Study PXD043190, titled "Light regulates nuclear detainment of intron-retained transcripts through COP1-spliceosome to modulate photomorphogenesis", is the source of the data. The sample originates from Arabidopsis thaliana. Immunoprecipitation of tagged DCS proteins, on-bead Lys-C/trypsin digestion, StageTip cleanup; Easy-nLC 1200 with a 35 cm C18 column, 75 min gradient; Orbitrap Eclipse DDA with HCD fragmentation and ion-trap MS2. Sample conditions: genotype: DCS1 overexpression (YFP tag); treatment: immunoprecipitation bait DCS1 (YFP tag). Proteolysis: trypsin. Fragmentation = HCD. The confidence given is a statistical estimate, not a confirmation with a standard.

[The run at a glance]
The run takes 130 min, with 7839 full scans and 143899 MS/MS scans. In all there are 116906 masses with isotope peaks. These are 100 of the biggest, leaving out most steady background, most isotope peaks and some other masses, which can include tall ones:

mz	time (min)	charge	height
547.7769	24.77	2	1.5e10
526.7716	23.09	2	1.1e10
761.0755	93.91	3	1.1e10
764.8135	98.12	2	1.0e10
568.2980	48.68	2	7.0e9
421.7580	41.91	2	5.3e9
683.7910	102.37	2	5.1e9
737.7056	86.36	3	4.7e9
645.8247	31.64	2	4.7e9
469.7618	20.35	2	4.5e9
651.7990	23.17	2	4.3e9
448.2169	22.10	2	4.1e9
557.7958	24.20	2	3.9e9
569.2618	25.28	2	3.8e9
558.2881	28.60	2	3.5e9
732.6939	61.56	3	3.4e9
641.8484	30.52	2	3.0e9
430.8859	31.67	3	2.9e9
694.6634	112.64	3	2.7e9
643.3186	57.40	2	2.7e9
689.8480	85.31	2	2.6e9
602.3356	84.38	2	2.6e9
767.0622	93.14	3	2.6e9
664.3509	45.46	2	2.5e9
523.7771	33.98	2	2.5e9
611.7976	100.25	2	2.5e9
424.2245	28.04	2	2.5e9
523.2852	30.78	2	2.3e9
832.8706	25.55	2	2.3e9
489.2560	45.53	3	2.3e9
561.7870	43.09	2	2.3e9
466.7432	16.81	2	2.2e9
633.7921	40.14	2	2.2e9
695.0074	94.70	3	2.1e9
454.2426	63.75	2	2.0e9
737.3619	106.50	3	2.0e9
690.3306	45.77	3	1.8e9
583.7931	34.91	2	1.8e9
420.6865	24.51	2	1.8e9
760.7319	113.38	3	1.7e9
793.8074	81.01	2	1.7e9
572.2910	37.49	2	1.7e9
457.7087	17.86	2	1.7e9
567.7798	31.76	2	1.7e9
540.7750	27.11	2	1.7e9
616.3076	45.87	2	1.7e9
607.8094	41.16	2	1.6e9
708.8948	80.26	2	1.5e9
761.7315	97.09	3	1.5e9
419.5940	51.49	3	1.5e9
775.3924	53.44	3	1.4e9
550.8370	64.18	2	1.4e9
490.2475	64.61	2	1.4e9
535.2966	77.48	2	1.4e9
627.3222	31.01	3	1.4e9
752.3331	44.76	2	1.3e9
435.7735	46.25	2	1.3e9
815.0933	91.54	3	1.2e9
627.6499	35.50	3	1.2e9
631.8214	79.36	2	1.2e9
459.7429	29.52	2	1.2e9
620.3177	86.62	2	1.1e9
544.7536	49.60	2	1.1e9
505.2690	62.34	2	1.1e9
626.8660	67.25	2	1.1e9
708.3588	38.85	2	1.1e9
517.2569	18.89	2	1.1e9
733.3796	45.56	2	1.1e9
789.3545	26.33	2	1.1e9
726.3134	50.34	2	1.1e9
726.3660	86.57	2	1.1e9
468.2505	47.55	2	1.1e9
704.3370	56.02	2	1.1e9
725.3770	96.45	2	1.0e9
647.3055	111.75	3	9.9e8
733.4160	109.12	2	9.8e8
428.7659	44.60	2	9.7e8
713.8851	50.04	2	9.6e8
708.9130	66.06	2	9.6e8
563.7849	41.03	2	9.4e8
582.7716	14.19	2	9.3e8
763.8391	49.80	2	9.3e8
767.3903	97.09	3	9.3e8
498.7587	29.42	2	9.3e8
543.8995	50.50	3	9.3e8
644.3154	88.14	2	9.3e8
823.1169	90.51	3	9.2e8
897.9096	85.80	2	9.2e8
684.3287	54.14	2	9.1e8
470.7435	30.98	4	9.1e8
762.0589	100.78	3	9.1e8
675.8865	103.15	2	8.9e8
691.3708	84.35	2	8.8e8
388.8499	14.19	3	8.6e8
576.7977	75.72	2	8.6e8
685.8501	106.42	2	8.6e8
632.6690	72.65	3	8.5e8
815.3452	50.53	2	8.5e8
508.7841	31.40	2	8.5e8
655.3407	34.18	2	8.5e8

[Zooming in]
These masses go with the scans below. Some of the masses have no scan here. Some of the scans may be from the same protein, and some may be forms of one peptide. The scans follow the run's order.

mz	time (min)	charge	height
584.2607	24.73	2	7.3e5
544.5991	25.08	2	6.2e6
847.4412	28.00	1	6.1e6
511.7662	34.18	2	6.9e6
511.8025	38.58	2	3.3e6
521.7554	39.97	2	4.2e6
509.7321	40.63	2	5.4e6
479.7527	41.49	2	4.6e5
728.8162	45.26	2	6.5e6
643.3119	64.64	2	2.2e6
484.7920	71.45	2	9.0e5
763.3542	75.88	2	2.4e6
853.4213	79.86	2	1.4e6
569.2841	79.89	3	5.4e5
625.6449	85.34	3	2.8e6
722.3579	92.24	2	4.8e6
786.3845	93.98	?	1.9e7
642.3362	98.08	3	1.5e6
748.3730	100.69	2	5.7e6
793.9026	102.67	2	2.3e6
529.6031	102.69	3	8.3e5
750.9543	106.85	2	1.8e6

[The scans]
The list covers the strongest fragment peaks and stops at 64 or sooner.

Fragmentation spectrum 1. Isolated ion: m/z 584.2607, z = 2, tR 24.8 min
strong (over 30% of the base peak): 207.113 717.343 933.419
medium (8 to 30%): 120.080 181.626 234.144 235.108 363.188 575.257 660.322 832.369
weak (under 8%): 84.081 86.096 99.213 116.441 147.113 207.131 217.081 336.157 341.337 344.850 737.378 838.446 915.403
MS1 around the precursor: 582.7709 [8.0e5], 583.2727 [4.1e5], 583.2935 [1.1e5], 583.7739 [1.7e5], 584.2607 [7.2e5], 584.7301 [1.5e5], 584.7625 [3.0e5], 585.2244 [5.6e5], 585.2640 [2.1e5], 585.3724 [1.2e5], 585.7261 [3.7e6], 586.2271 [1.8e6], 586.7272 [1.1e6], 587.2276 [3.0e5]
Leading candidate: SFTDGPAEESK
Match probability: 0.99
From: Nodulin/glutamine synthase-like protein (NODGS, F4J9A0)
Peak identities: 147.11 -> y1; 234.14 -> y2; 363.19 -> y3; 660.32 -> y6; 717.34 -> y7; 832.37 -> y8; 933.42 -> y9; 235.11 -> b2; 336.16 -> b3; 915.40 -> y9-18; 207.11 -> a2; 575.26 -> precursor-18(2+); 217.08 -> int. TD; 84.08 -> immonium K-17; 120.08 -> immonium F

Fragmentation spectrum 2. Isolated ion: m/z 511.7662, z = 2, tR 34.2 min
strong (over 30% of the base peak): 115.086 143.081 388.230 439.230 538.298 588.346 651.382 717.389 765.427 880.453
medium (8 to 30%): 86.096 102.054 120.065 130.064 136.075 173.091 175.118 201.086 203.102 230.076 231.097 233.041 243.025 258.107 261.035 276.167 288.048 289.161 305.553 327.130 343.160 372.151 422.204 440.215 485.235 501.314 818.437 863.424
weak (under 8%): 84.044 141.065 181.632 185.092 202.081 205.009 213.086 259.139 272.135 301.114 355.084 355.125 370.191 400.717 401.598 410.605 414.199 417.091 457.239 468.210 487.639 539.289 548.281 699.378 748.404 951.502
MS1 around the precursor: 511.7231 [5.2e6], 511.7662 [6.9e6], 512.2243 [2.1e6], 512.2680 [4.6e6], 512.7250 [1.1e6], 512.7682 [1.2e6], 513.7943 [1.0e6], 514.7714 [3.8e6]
Leading candidate: AADNLVYTR
Match probability: 0.99
From: Nodulin/glutamine synthase-like protein (NODGS, F4J9A0)
Peak identities: 175.12 -> y1; 276.17 -> y2; 439.23 -> y3; 538.30 -> y4; 651.38 -> y5; 765.43 -> y6; 880.45 -> y7; 143.08 -> b2; 258.11 -> b3; 372.15 -> b4; 485.24 -> b5; 259.14 -> y2-17; 422.20 -> y3-17; 748.40 -> y6-17; 863.42 -> y7-17; 355.13 -> b4-17; 468.21 -> b5-17; 115.09 -> a2; 457.24 -> a5; 202.08 -> int. DN-28; 230.08 -> int. DN; 301.11 -> int. ADN; 343.16 -> int. DNL; 414.20 -> int. ADNL; 86.10 -> immonium L/I; 136.08 -> immonium Y

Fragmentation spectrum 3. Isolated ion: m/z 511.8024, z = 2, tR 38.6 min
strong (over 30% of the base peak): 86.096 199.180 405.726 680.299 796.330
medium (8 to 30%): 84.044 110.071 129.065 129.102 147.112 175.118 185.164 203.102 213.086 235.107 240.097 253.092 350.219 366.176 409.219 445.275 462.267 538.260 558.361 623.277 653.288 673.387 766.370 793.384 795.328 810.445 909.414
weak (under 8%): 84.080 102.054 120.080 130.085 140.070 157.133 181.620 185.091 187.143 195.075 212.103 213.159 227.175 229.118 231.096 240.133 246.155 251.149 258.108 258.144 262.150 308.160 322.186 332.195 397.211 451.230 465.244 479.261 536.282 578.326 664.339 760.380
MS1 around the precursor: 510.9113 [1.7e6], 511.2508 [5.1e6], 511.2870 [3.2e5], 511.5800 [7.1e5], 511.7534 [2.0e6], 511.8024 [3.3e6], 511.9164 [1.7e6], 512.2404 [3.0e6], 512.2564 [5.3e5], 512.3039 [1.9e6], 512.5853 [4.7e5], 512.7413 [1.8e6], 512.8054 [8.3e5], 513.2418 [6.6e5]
Leading candidate: VLHDLLGQK
Match probability: 0.99
From: Nodulin/glutamine synthase-like protein (NODGS, F4J9A0)
Peak identities: 147.11 -> y1; 332.20 -> y3; 445.28 -> y4; 558.36 -> y5; 673.39 -> y6; 810.45 -> y7; 405.73 -> y7(2+); 462.27 -> y8(2+); 213.16 -> b2; 350.22 -> b3; 465.24 -> b4; 578.33 -> b5; 129.10 -> y1-18; 130.09 -> y1-17; 258.14 -> y2-17; 397.21 -> y7-17(2+); 185.16 -> a2; 199.18 -> int. LL-28; 227.18 -> int. LL; 229.12 -> int. DL; 251.15 -> int. LH; 253.09 -> int. HD; 366.18 -> int. LHD; 479.26 -> int. LHDL; 84.04 -> immonium Q-17; 84.08 -> immonium K-17; 86.10 -> immonium L/I; 110.07 -> immonium H
Probable second peptide in the scan: ETIGGDEFR [z=2] - 175.12 -> y1; 231.10 -> b2; 322.19 -> y2; 451.23 -> y3; 623.28 -> y5; 680.30 -> y6; 793.38 -> y7

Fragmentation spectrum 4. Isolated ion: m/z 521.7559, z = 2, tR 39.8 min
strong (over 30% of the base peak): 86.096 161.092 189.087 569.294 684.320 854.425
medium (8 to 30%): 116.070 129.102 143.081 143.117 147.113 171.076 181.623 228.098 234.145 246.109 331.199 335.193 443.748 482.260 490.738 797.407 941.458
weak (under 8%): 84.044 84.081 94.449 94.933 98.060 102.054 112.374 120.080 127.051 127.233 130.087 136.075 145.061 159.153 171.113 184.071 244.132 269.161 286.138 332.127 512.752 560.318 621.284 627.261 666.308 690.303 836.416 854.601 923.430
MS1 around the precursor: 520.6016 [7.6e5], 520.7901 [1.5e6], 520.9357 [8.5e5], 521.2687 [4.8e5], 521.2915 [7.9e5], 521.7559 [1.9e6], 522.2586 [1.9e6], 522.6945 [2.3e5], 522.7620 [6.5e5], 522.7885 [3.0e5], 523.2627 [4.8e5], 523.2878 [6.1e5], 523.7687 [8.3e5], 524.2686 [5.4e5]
Leading candidate: TSGLDSFTSK
Match probability: 0.99
From: Nodulin/glutamine synthase-like protein (NODGS, F4J9A0)
Peak identities: 147.11 -> y1; 234.15 -> y2; 335.19 -> y3; 482.26 -> y4; 569.29 -> y5; 684.32 -> y6; 797.41 -> y7; 854.43 -> y8; 941.46 -> y9; 189.09 -> b2; 246.11 -> b3; 129.10 -> y1-18; 130.09 -> y1-17; 666.31 -> y6-18; 836.42 -> y8-18; 171.08 -> b2-18; 228.10 -> b3-18; 690.30 -> b7-18; 161.09 -> a2; 512.75 -> precursor-18(2+); 127.05 -> int. SG-18; 143.12 -> int. GL-28; 145.06 -> int. SG; 171.11 -> int. GL; 286.14 -> int. GLD; 84.08 -> immonium K-17; 86.10 -> immonium L/I; 120.08 -> immonium F

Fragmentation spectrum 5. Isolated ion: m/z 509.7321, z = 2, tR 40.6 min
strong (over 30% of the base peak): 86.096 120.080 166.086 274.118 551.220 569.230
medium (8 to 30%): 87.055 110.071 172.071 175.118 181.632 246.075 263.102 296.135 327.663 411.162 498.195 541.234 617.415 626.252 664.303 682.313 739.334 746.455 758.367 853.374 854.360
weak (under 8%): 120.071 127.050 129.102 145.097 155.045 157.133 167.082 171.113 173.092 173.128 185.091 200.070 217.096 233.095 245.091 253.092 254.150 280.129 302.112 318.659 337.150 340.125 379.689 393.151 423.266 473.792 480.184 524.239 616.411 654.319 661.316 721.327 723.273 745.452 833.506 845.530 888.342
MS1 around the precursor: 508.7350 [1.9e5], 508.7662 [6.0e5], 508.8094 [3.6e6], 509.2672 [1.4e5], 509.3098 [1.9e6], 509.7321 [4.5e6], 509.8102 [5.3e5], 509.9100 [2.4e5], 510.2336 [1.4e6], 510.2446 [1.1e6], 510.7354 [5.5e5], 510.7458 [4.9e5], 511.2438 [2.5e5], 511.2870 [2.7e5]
Leading candidate: GTHDSAIGNF
Match probability: 0.99
From: Vacuolar-sorting receptor 3 (VSR3, O80977) (or a close relative)
Peak identities: 166.09 -> y1; 280.13 -> y2; 337.15 -> y3; 296.14 -> b3; 411.16 -> b4; 498.20 -> b5; 569.23 -> b6; 682.31 -> b7; 739.33 -> b8; 853.37 -> b9; 263.10 -> y2-17; 393.15 -> b4-18; 480.18 -> b5-18; 551.22 -> b6-18; 664.30 -> b7-18; 721.33 -> b8-18; 541.23 -> a6; 654.32 -> a7; 171.11 -> int. IG; 172.07 -> int. GN; 253.09 -> int. HD; 340.13 -> int. HDS; 86.10 -> immonium L/I; 87.06 -> immonium N; 110.07 -> immonium H; 120.08 -> immonium F

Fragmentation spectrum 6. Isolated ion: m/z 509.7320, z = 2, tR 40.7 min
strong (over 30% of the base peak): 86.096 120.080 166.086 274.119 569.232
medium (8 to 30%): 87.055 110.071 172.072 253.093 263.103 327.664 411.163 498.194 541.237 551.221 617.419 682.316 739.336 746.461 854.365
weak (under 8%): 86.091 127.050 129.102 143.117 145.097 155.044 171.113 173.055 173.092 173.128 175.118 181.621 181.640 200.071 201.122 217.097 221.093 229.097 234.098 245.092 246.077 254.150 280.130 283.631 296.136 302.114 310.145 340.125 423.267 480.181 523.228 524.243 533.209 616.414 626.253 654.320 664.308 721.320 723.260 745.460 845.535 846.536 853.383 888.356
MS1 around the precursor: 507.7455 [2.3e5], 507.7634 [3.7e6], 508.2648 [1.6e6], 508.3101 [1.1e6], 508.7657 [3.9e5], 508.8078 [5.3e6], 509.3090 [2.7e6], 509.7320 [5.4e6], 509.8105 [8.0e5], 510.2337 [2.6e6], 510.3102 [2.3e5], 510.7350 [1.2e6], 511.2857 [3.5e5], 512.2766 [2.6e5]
Same precursor as scan 5 and at about the same time. Recurring here: scan 5's b4, b5, b6, b7, b8, b9, y1 and y2.
Leading candidate: GTHDSAIGNF
Match probability: 0.99
From: Vacuolar-sorting receptor 3 (VSR3, O80977) (or a close relative)
Peak identities: 166.09 -> y1; 280.13 -> y2; 296.14 -> b3; 411.16 -> b4; 498.19 -> b5; 569.23 -> b6; 682.32 -> b7; 739.34 -> b8; 853.38 -> b9; 263.10 -> y2-17; 480.18 -> b5-18; 551.22 -> b6-18; 664.31 -> b7-18; 721.32 -> b8-18; 541.24 -> a6; 654.32 -> a7; 143.12 -> int. IG-28; 171.11 -> int. IG; 172.07 -> int. GN; 253.09 -> int. HD; 340.13 -> int. HDS; 86.10 -> immonium L/I; 87.06 -> immonium N; 110.07 -> immonium H; 120.08 -> immonium F

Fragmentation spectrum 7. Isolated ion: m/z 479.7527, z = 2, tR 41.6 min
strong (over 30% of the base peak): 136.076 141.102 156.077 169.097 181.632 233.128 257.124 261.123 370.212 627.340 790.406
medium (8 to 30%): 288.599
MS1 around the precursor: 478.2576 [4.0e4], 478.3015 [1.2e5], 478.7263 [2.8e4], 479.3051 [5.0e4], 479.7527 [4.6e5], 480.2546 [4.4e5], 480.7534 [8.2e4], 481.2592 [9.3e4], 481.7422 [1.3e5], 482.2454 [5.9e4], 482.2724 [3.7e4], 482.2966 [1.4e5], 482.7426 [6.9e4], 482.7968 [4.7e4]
Leading candidate: APYSAVITH
Match probability: 0.99
From: Isoleucine--tRNA ligase, chloroplastic/mitochondrial (OVA2, Q8RXK8)
Peak identities: 156.08 -> y1; 257.12 -> y2; 370.21 -> y3; 627.34 -> y6; 790.41 -> y7; 169.10 -> b2; 141.10 -> a2; 233.13 -> int. PY-28; 261.12 -> int. PY; 136.08 -> immonium Y

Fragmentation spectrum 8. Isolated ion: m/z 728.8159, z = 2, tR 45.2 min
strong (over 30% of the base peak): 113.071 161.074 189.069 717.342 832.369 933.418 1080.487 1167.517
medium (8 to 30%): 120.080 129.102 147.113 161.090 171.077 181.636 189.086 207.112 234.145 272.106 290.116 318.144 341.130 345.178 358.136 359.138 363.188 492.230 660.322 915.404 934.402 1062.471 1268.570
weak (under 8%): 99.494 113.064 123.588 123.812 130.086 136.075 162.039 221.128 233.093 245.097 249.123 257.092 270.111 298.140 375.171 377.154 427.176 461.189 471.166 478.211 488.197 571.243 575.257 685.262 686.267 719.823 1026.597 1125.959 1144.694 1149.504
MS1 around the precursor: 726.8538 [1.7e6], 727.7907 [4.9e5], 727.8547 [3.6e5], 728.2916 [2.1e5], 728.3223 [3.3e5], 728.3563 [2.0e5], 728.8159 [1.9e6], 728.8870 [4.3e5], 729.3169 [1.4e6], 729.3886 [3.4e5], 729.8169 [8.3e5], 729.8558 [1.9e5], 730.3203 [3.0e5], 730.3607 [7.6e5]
Relative to scan 1, this peptide measures about 289.11 Da heavier. The peaks in common include scan 1's y1, y2, y3, y6, y7, y8 and y9.
Leading candidate: GMTSFTDGPAEESK
Match probability: 0.99
From: Nodulin/glutamine synthase-like protein (NODGS, F4J9A0)
Peak identities: 147.11 -> y1; 234.15 -> y2; 363.19 -> y3; 492.23 -> y4; 660.32 -> y6; 717.34 -> y7; 832.37 -> y8; 933.42 -> y9; 1080.49 -> y10; 1167.52 -> y11; 1268.57 -> y12; 189.07 -> b2; 290.12 -> b3; 377.15 -> b4; 129.10 -> y1-18; 130.09 -> y1-17; 345.18 -> y3-18; 915.40 -> y9-18; 1062.47 -> y10-18; 1149.50 -> y11-18; 575.26 -> y11-18(2+); 272.11 -> b3-18; 359.14 -> b4-18; 161.07 -> a2; 171.08 -> int. TS-18; 189.09 -> int. TS; 221.13 -> int. FT-28; 233.09 -> int. MT; 249.12 -> int. FT; 270.11 -> int. DGP; 298.14 -> int. PAE; 120.08 -> immonium F

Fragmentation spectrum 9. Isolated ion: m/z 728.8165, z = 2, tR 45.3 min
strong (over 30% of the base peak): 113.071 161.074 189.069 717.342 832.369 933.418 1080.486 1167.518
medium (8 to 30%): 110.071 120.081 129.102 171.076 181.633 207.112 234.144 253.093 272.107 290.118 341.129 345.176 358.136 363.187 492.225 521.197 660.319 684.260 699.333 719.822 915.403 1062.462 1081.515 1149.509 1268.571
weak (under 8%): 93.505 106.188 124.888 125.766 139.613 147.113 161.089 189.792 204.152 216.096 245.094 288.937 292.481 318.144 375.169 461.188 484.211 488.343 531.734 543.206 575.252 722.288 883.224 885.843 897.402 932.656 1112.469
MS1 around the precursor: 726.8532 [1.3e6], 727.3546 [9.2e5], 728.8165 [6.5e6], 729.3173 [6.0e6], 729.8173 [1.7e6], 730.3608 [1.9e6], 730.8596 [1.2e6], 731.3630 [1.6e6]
The same precursor as scan 8 and at about the same time. Recurring here: that scan's y4, y6, y7, y8, y9, y10, y11 and y12.
Leading candidate: GMTSFTDGPAEESK
Match probability: 0.99
From: Nodulin/glutamine synthase-like protein (NODGS, F4J9A0)
Peak identities: 147.11 -> y1; 234.14 -> y2; 363.19 -> y3; 492.23 -> y4; 660.32 -> y6; 717.34 -> y7; 832.37 -> y8; 933.42 -> y9; 1080.49 -> y10; 1167.52 -> y11; 1268.57 -> y12; 189.07 -> b2; 290.12 -> b3; 129.10 -> y1-18; 345.18 -> y3-18; 699.33 -> y7-18; 915.40 -> y9-18; 1062.46 -> y10-18; 531.73 -> y10-18(2+); 1149.51 -> y11-18; 575.25 -> y11-18(2+); 272.11 -> b3-18; 722.29 -> b7-18; 161.07 -> a2; 719.82 -> precursor-18(2+); 120.08 -> immonium F

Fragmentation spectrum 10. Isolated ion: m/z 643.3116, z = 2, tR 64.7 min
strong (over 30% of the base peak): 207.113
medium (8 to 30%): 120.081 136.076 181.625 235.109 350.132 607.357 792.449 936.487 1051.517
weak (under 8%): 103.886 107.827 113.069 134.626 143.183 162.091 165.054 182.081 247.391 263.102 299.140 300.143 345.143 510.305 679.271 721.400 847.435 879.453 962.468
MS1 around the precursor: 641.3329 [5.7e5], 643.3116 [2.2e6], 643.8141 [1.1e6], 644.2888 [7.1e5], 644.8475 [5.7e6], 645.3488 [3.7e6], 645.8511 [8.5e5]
Leading candidate: SFDGSANPHLGLA
Match probability: 0.99
From: Nodulin/glutamine synthase-like protein (NODGS, F4J9A0)
Peak identities: 510.31 -> y5; 607.36 -> y6; 721.40 -> y7; 792.45 -> y8; 879.45 -> y9; 936.49 -> y10; 1051.52 -> y11; 235.11 -> b2; 350.13 -> b3; 679.27 -> b7; 207.11 -> a2; 263.10 -> int. FD; 120.08 -> immonium F

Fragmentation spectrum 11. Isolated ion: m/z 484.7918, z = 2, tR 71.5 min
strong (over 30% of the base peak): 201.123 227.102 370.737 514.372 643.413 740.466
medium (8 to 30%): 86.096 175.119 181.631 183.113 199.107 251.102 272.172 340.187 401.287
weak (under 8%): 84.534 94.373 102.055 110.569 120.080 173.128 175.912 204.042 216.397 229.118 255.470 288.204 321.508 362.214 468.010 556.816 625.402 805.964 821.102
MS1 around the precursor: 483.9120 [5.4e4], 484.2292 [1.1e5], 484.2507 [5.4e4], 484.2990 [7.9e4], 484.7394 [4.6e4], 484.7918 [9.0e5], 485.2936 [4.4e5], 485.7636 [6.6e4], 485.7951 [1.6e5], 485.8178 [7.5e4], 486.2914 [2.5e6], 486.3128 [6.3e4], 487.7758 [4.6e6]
Leading candidate: DLPEILLR
Match probability: 0.99
From: Uncharacterized protein (AXX17_At5g41380, A0A178UCT3)
Peak identities: 175.12 -> y1; 288.20 -> y2; 401.29 -> y3; 514.37 -> y4; 643.41 -> y5; 740.47 -> y6; 370.74 -> y6(2+); 229.12 -> b2; 625.40 -> y5-18; 201.12 -> a2; 199.11 -> int. PE-28; 227.10 -> int. PE; 340.19 -> int. LPE; 86.10 -> immonium L/I; 102.06 -> immonium E

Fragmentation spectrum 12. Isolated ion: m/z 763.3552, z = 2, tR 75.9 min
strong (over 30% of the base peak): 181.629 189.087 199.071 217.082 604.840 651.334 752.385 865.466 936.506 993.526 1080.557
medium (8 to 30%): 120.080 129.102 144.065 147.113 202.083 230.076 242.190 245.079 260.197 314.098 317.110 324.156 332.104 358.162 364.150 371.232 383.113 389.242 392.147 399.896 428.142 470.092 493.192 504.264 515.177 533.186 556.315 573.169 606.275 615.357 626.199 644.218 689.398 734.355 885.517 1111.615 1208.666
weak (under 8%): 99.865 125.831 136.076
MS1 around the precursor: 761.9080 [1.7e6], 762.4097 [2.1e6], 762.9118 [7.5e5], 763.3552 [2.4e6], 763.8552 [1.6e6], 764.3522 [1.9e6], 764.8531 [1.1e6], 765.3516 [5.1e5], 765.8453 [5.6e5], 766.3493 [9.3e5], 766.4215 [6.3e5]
Leading candidate: DTDNSGAITFDELK
Match probability: 0.99
From: Calcium-dependent protein kinase 5 (CPK5, Q38871) (or a close relative)
Peak identities: 147.11 -> y1; 260.20 -> y2; 389.24 -> y3; 504.26 -> y4; 651.33 -> y5; 752.39 -> y6; 865.47 -> y7; 936.51 -> y8; 993.53 -> y9; 1080.56 -> y10; 217.08 -> b2; 533.19 -> b5; 129.10 -> y1-18; 371.23 -> y3-18; 199.07 -> b2-18; 314.10 -> b3-18; 428.14 -> b4-18; 515.18 -> b5-18; 644.22 -> b7-17; 189.09 -> a2; 202.08 -> int. NS; 230.08 -> int. DN; 245.08 -> int. DE; 317.11 -> int. DNS; 358.16 -> int. DEL; 364.15 -> int. TFD; 392.15 -> int. FDE; 493.19 -> int. TFDE; 120.08 -> immonium F

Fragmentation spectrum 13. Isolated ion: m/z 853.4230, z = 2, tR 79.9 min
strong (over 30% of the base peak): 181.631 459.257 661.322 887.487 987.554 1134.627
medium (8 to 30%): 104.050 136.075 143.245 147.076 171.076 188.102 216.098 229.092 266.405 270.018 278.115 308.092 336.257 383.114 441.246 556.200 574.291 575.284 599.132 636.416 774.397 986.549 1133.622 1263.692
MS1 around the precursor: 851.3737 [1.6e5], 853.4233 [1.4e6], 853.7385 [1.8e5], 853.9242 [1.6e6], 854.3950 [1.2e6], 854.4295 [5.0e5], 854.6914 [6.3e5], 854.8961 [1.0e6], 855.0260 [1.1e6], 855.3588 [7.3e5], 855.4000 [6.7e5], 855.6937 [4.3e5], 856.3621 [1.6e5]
Leading candidate: NTNNEFVLISDPTGGK
Match probability: 0.99
From: Protein TIC 22, chloroplastic (TIC22, Q9SZB2)
Peak identities: 459.26 -> y5; 574.29 -> y6; 661.32 -> y7; 774.40 -> y8; 887.49 -> y9; 986.55 -> y10; 1133.62 -> y11; 216.10 -> b2; 441.25 -> y5-18; 556.20 -> b5-17; 188.10 -> a2; 229.09 -> int. NN

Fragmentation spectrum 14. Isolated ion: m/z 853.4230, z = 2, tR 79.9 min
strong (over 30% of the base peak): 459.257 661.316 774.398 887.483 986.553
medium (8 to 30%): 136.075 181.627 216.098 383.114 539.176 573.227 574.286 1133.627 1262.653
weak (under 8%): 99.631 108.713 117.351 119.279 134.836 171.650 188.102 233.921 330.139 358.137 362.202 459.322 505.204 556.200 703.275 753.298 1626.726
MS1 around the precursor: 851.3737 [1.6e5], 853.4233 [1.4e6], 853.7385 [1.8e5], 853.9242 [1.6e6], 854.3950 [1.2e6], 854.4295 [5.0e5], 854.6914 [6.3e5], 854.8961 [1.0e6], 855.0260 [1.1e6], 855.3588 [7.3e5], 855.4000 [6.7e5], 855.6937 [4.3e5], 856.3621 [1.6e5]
The same precursor as scan 13 and at about the same time. The peaks in common include scan 13's b2, y5, y6, y7, y8, y9, y10 and y11.
Leading candidate: NTNNEFVLISDPTGGK
Match probability: 0.99
From: Protein TIC 22, chloroplastic (TIC22, Q9SZB2)
Peak identities: 362.20 -> y4; 459.26 -> y5; 574.29 -> y6; 661.32 -> y7; 774.40 -> y8; 887.48 -> y9; 986.55 -> y10; 1133.63 -> y11; 1262.65 -> y12; 216.10 -> b2; 330.14 -> b3; 573.23 -> b5; 556.20 -> b5-17; 703.28 -> b6-17; 188.10 -> a2; 358.14 -> int. NNE; 505.20 -> int. NNEF

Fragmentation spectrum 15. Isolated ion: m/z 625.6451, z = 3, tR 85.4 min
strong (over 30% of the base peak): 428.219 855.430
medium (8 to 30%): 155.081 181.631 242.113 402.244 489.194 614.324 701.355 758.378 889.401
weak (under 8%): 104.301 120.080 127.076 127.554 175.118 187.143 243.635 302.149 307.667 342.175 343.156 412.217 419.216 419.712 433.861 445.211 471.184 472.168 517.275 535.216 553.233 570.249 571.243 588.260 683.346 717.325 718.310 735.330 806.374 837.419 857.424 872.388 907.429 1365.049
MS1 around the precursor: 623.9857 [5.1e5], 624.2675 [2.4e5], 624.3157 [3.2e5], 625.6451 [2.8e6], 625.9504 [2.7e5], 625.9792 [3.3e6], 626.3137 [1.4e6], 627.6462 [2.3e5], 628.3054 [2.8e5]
Leading candidate: SGTNEVFATLPGSPDNIR
Match probability: 0.99
From: Protein STRICTOSIDINE SYNTHASE-LIKE 8 (SSL8, Q9M1J7)
Peak identities: 175.12 -> y1; 402.24 -> y3; 517.28 -> y4; 614.32 -> y5; 307.67 -> y5(2+); 701.36 -> y6; 758.38 -> y7; 855.43 -> y8; 428.22 -> y8(2+); 489.19 -> b5; 588.26 -> b6; 735.33 -> b7; 806.37 -> b8; 683.35 -> y6-18; 342.18 -> y6-18(2+); 837.42 -> y8-18; 419.22 -> y8-18(2+); 419.71 -> y8-17(2+); 857.42 -> y16-17(2+); 471.18 -> b5-18; 472.17 -> b5-17; 570.25 -> b6-18; 571.24 -> b6-17; 717.33 -> b7-18; 718.31 -> b7-17; 889.40 -> b9-18; 155.08 -> int. PG; 242.11 -> int. PGS; 120.08 -> immonium F

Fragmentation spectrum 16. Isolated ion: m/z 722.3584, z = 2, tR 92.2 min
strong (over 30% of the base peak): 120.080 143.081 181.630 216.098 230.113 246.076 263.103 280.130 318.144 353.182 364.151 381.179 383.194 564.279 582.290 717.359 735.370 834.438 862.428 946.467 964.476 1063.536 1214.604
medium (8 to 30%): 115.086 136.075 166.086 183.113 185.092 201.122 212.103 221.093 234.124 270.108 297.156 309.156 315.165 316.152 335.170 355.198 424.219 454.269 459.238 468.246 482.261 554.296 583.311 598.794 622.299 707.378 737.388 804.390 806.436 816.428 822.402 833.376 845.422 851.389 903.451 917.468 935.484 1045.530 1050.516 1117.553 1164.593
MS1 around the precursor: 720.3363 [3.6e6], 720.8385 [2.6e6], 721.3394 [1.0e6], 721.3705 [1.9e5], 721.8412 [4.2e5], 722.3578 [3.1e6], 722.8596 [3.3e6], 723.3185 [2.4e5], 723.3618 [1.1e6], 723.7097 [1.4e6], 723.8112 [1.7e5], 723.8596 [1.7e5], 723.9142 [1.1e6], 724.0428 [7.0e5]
Leading candidate: AASPPGTPDGLVTNF
Match probability: 0.99
From: Nodulin/glutamine synthase-like protein (NODGS, F4J9A0)
Peak identities: 166.09 -> y1; 280.13 -> y2; 381.18 -> y3; 862.43 -> y8; 1117.55 -> y11; 1214.60 -> y12; 143.08 -> b2; 230.11 -> b3; 424.22 -> b5; 582.29 -> b7; 851.39 -> b10; 964.48 -> b11; 1063.54 -> b12; 1164.59 -> b13; 263.10 -> y2-17; 364.15 -> y3-17; 212.10 -> b3-18; 309.16 -> b4-18; 564.28 -> b7-18; 833.38 -> b10-18; 946.47 -> b11-18; 1045.53 -> b12-18; 115.09 -> a2; 554.30 -> a7; 183.11 -> int. VT-18; 185.09 -> int. SP; 201.12 -> int. VT; 216.10 -> int. TN; 270.11 -> int. PDG; 297.16 -> int. VTN-18; 315.17 -> int. VTN; 353.18 -> int. ASPP; 383.19 -> int. PDGL; 482.26 -> int. PDGLV; 583.31 -> int. PDGLVT; 120.08 -> immonium F

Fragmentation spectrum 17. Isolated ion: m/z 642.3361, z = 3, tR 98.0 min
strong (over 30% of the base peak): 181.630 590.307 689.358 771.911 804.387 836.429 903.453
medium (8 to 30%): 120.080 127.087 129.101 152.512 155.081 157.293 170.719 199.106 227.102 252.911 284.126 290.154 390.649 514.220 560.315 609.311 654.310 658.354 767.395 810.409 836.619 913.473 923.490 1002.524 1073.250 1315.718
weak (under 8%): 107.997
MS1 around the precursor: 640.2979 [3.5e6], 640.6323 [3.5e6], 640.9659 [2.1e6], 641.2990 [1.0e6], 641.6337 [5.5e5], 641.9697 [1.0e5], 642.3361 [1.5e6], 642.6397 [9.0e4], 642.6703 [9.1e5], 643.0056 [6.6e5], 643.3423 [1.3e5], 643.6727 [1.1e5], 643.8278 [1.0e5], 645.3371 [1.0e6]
Leading candidate: VGPEGGLAELVVDEAEGRK
Match probability: 0.99
From: Protein STRICTOSIDINE SYNTHASE-LIKE 8 (SSL8, Q9M1J7)
Peak identities: 560.32 -> y5; 689.36 -> y6; 804.39 -> y7; 903.45 -> y8; 1002.52 -> y9; 658.35 -> y12(2+); 771.91 -> y15(2+); 836.43 -> y16(2+); 590.31 -> y17(3+); 913.47 -> y18(2+); 810.41 -> b9; 923.49 -> b10; 129.10 -> a2; 127.09 -> int. GP-28; 155.08 -> int. GP; 227.10 -> int. PE; 284.13 -> int. GPE

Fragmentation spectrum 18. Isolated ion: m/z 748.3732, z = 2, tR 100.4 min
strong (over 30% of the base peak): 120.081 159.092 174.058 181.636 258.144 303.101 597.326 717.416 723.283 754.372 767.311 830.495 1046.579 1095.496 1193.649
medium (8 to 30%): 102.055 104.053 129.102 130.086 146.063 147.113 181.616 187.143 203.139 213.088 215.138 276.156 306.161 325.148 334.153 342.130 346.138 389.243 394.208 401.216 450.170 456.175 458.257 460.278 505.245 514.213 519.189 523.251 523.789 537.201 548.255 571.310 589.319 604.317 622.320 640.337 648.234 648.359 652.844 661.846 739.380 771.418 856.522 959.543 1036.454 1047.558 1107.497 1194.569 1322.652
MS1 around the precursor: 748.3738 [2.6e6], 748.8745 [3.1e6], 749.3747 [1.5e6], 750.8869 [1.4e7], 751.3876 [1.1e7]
Leading candidate: [+42.0106]-MEFSELKEAIEK
Match probability: 0.99
From: Nodulin/glutamine synthase-like protein (NODGS, F4J9A0)
Peak identities: 147.11 -> y1; 276.16 -> y2; 389.24 -> y3; 460.28 -> y4; 589.32 -> y5; 717.42 -> y6; 830.50 -> y7; 959.54 -> y8; 1046.58 -> y9; 523.79 -> y9(2+); 1193.65 -> y10; 597.33 -> y10(2+); 661.85 -> y11(2+); 174.06 -> b1; 303.10 -> b2; 450.17 -> b3; 537.20 -> b4; 1036.45 -> b8; 1107.50 -> b9; 129.10 -> y1-18; 130.09 -> y1-17; 258.14 -> y2-18; 571.31 -> y5-18; 652.84 -> y11-18(2+); 519.19 -> b4-18; 648.23 -> b5-18; 146.06 -> a1; 102.06 -> immonium E; 104.05 -> immonium M; 120.08 -> immonium F

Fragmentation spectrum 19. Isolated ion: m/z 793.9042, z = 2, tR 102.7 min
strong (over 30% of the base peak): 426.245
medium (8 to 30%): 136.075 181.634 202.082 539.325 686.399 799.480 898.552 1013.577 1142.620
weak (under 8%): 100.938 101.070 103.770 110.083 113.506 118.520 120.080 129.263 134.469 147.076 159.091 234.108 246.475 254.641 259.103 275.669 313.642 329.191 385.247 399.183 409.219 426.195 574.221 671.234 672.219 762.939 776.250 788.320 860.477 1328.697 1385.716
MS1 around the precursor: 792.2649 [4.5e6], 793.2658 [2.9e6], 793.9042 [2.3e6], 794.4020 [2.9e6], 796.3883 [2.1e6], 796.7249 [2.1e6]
Leading candidate: NSGWEDVIFIPPGR
Match probability: 0.99
From: Protein TIC 22, chloroplastic (TIC22, Q9SZB2)
Peak identities: 329.19 -> y3; 426.25 -> y4; 539.33 -> y5; 686.40 -> y6; 799.48 -> y7; 898.55 -> y8; 1013.58 -> y9; 1142.62 -> y10; 1328.70 -> y11; 1385.72 -> y12; 202.08 -> b2; 259.10 -> b3; 574.22 -> b5; 788.32 -> b7; 409.22 -> y4-17; 671.23 -> b6-18; 672.22 -> b6-17; 120.08 -> immonium F; 159.09 -> immonium W

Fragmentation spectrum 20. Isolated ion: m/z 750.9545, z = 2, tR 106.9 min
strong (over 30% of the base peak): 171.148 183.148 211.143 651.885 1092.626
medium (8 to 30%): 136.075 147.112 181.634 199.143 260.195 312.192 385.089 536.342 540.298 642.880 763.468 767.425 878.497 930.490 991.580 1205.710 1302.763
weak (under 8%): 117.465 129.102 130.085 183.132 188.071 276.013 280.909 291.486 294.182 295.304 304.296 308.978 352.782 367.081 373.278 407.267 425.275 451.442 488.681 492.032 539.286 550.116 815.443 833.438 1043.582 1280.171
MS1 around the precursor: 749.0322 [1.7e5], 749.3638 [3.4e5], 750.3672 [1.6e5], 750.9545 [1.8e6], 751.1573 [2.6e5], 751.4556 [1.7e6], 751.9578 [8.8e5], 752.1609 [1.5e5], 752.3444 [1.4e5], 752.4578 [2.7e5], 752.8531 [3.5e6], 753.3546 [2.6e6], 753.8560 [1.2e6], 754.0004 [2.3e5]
Leading candidate: VVPITLDQVYLLK
Match probability: 0.99
From: Protein TIC 22, chloroplastic (TIC22, Q9SZB2)
Peak identities: 147.11 -> y1; 260.20 -> y2; 373.28 -> y3; 536.34 -> y4; 763.47 -> y6; 878.50 -> y7; 991.58 -> y8; 1092.63 -> y9; 1205.71 -> y10; 1302.76 -> y11; 651.89 -> y11(2+); 199.14 -> b2; 129.10 -> y1-18; 130.09 -> y1-17; 642.88 -> y11-18(2+); 171.15 -> a2; 183.15 -> int. PI-28; 211.14 -> int. PI; 294.18 -> int. PIT-18; 312.19 -> int. PIT; 425.28 -> int. PITL; 540.30 -> int. PITLD; 136.08 -> immonium Y

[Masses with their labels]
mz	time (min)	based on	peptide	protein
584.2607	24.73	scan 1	SFTDGPAEESK	NODGS
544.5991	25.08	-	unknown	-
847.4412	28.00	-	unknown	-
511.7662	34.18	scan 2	AADNLVYTR	NODGS
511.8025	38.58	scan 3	VLHDLLGQK	NODGS
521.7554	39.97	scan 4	TSGLDSFTSK	NODGS
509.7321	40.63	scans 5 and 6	GTHDSAIGNF	VSR3 (or a close relative)
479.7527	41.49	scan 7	APYSAVITH	OVA2
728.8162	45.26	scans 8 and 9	GMTSFTDGPAEESK	NODGS
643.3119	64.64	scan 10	SFDGSANPHLGLA	NODGS
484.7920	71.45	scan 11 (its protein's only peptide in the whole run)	DLPEILLR	Uncharacterized protein (A0A178UCT3) (rests on one peptide)
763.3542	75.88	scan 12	DTDNSGAITFDELK	CPK5 (or a close relative)
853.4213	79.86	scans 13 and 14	NTNNEFVLISDPTGGK	TIC22
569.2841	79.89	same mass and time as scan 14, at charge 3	NTNNEFVLISDPTGGK	TIC22
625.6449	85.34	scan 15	SGTNEVFATLPGSPDNIR	SSL8
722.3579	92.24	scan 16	AASPPGTPDGLVTNF	NODGS
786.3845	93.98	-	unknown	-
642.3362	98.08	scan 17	VGPEGGLAELVVDEAEGRK	SSL8
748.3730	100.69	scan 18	[+42.0106]-MEFSELKEAIEK	NODGS
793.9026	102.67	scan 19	NSGWEDVIFIPPGR	TIC22
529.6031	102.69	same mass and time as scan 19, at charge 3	NSGWEDVIFIPPGR	TIC22
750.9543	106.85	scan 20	VVPITLDQVYLLK	TIC22

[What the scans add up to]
- Scans 1, 2, 3, 4, 8, 9, 10, 16 and 18: 8 peptides of Nodulin/glutamine synthase-like protein (NODGS, F4J9A0). These scans cover residues 1-12, 79-88, 460-473, 617-625, 734-748, 752-764 and 814-822 of its 852 residues.
- Scans 13, 14, 19 and 20: 3 peptides of Protein TIC 22, chloroplastic (TIC22, Q9SZB2). These scans cover residues 89-104, 136-148 and 243-256 of its 268 residues.
- Scans 15 and 17: 2 peptides of Protein STRICTOSIDINE SYNTHASE-LIKE 8 (SSL8, Q9M1J7). These scans cover residues 135-153 and 248-265 of its 376 residues.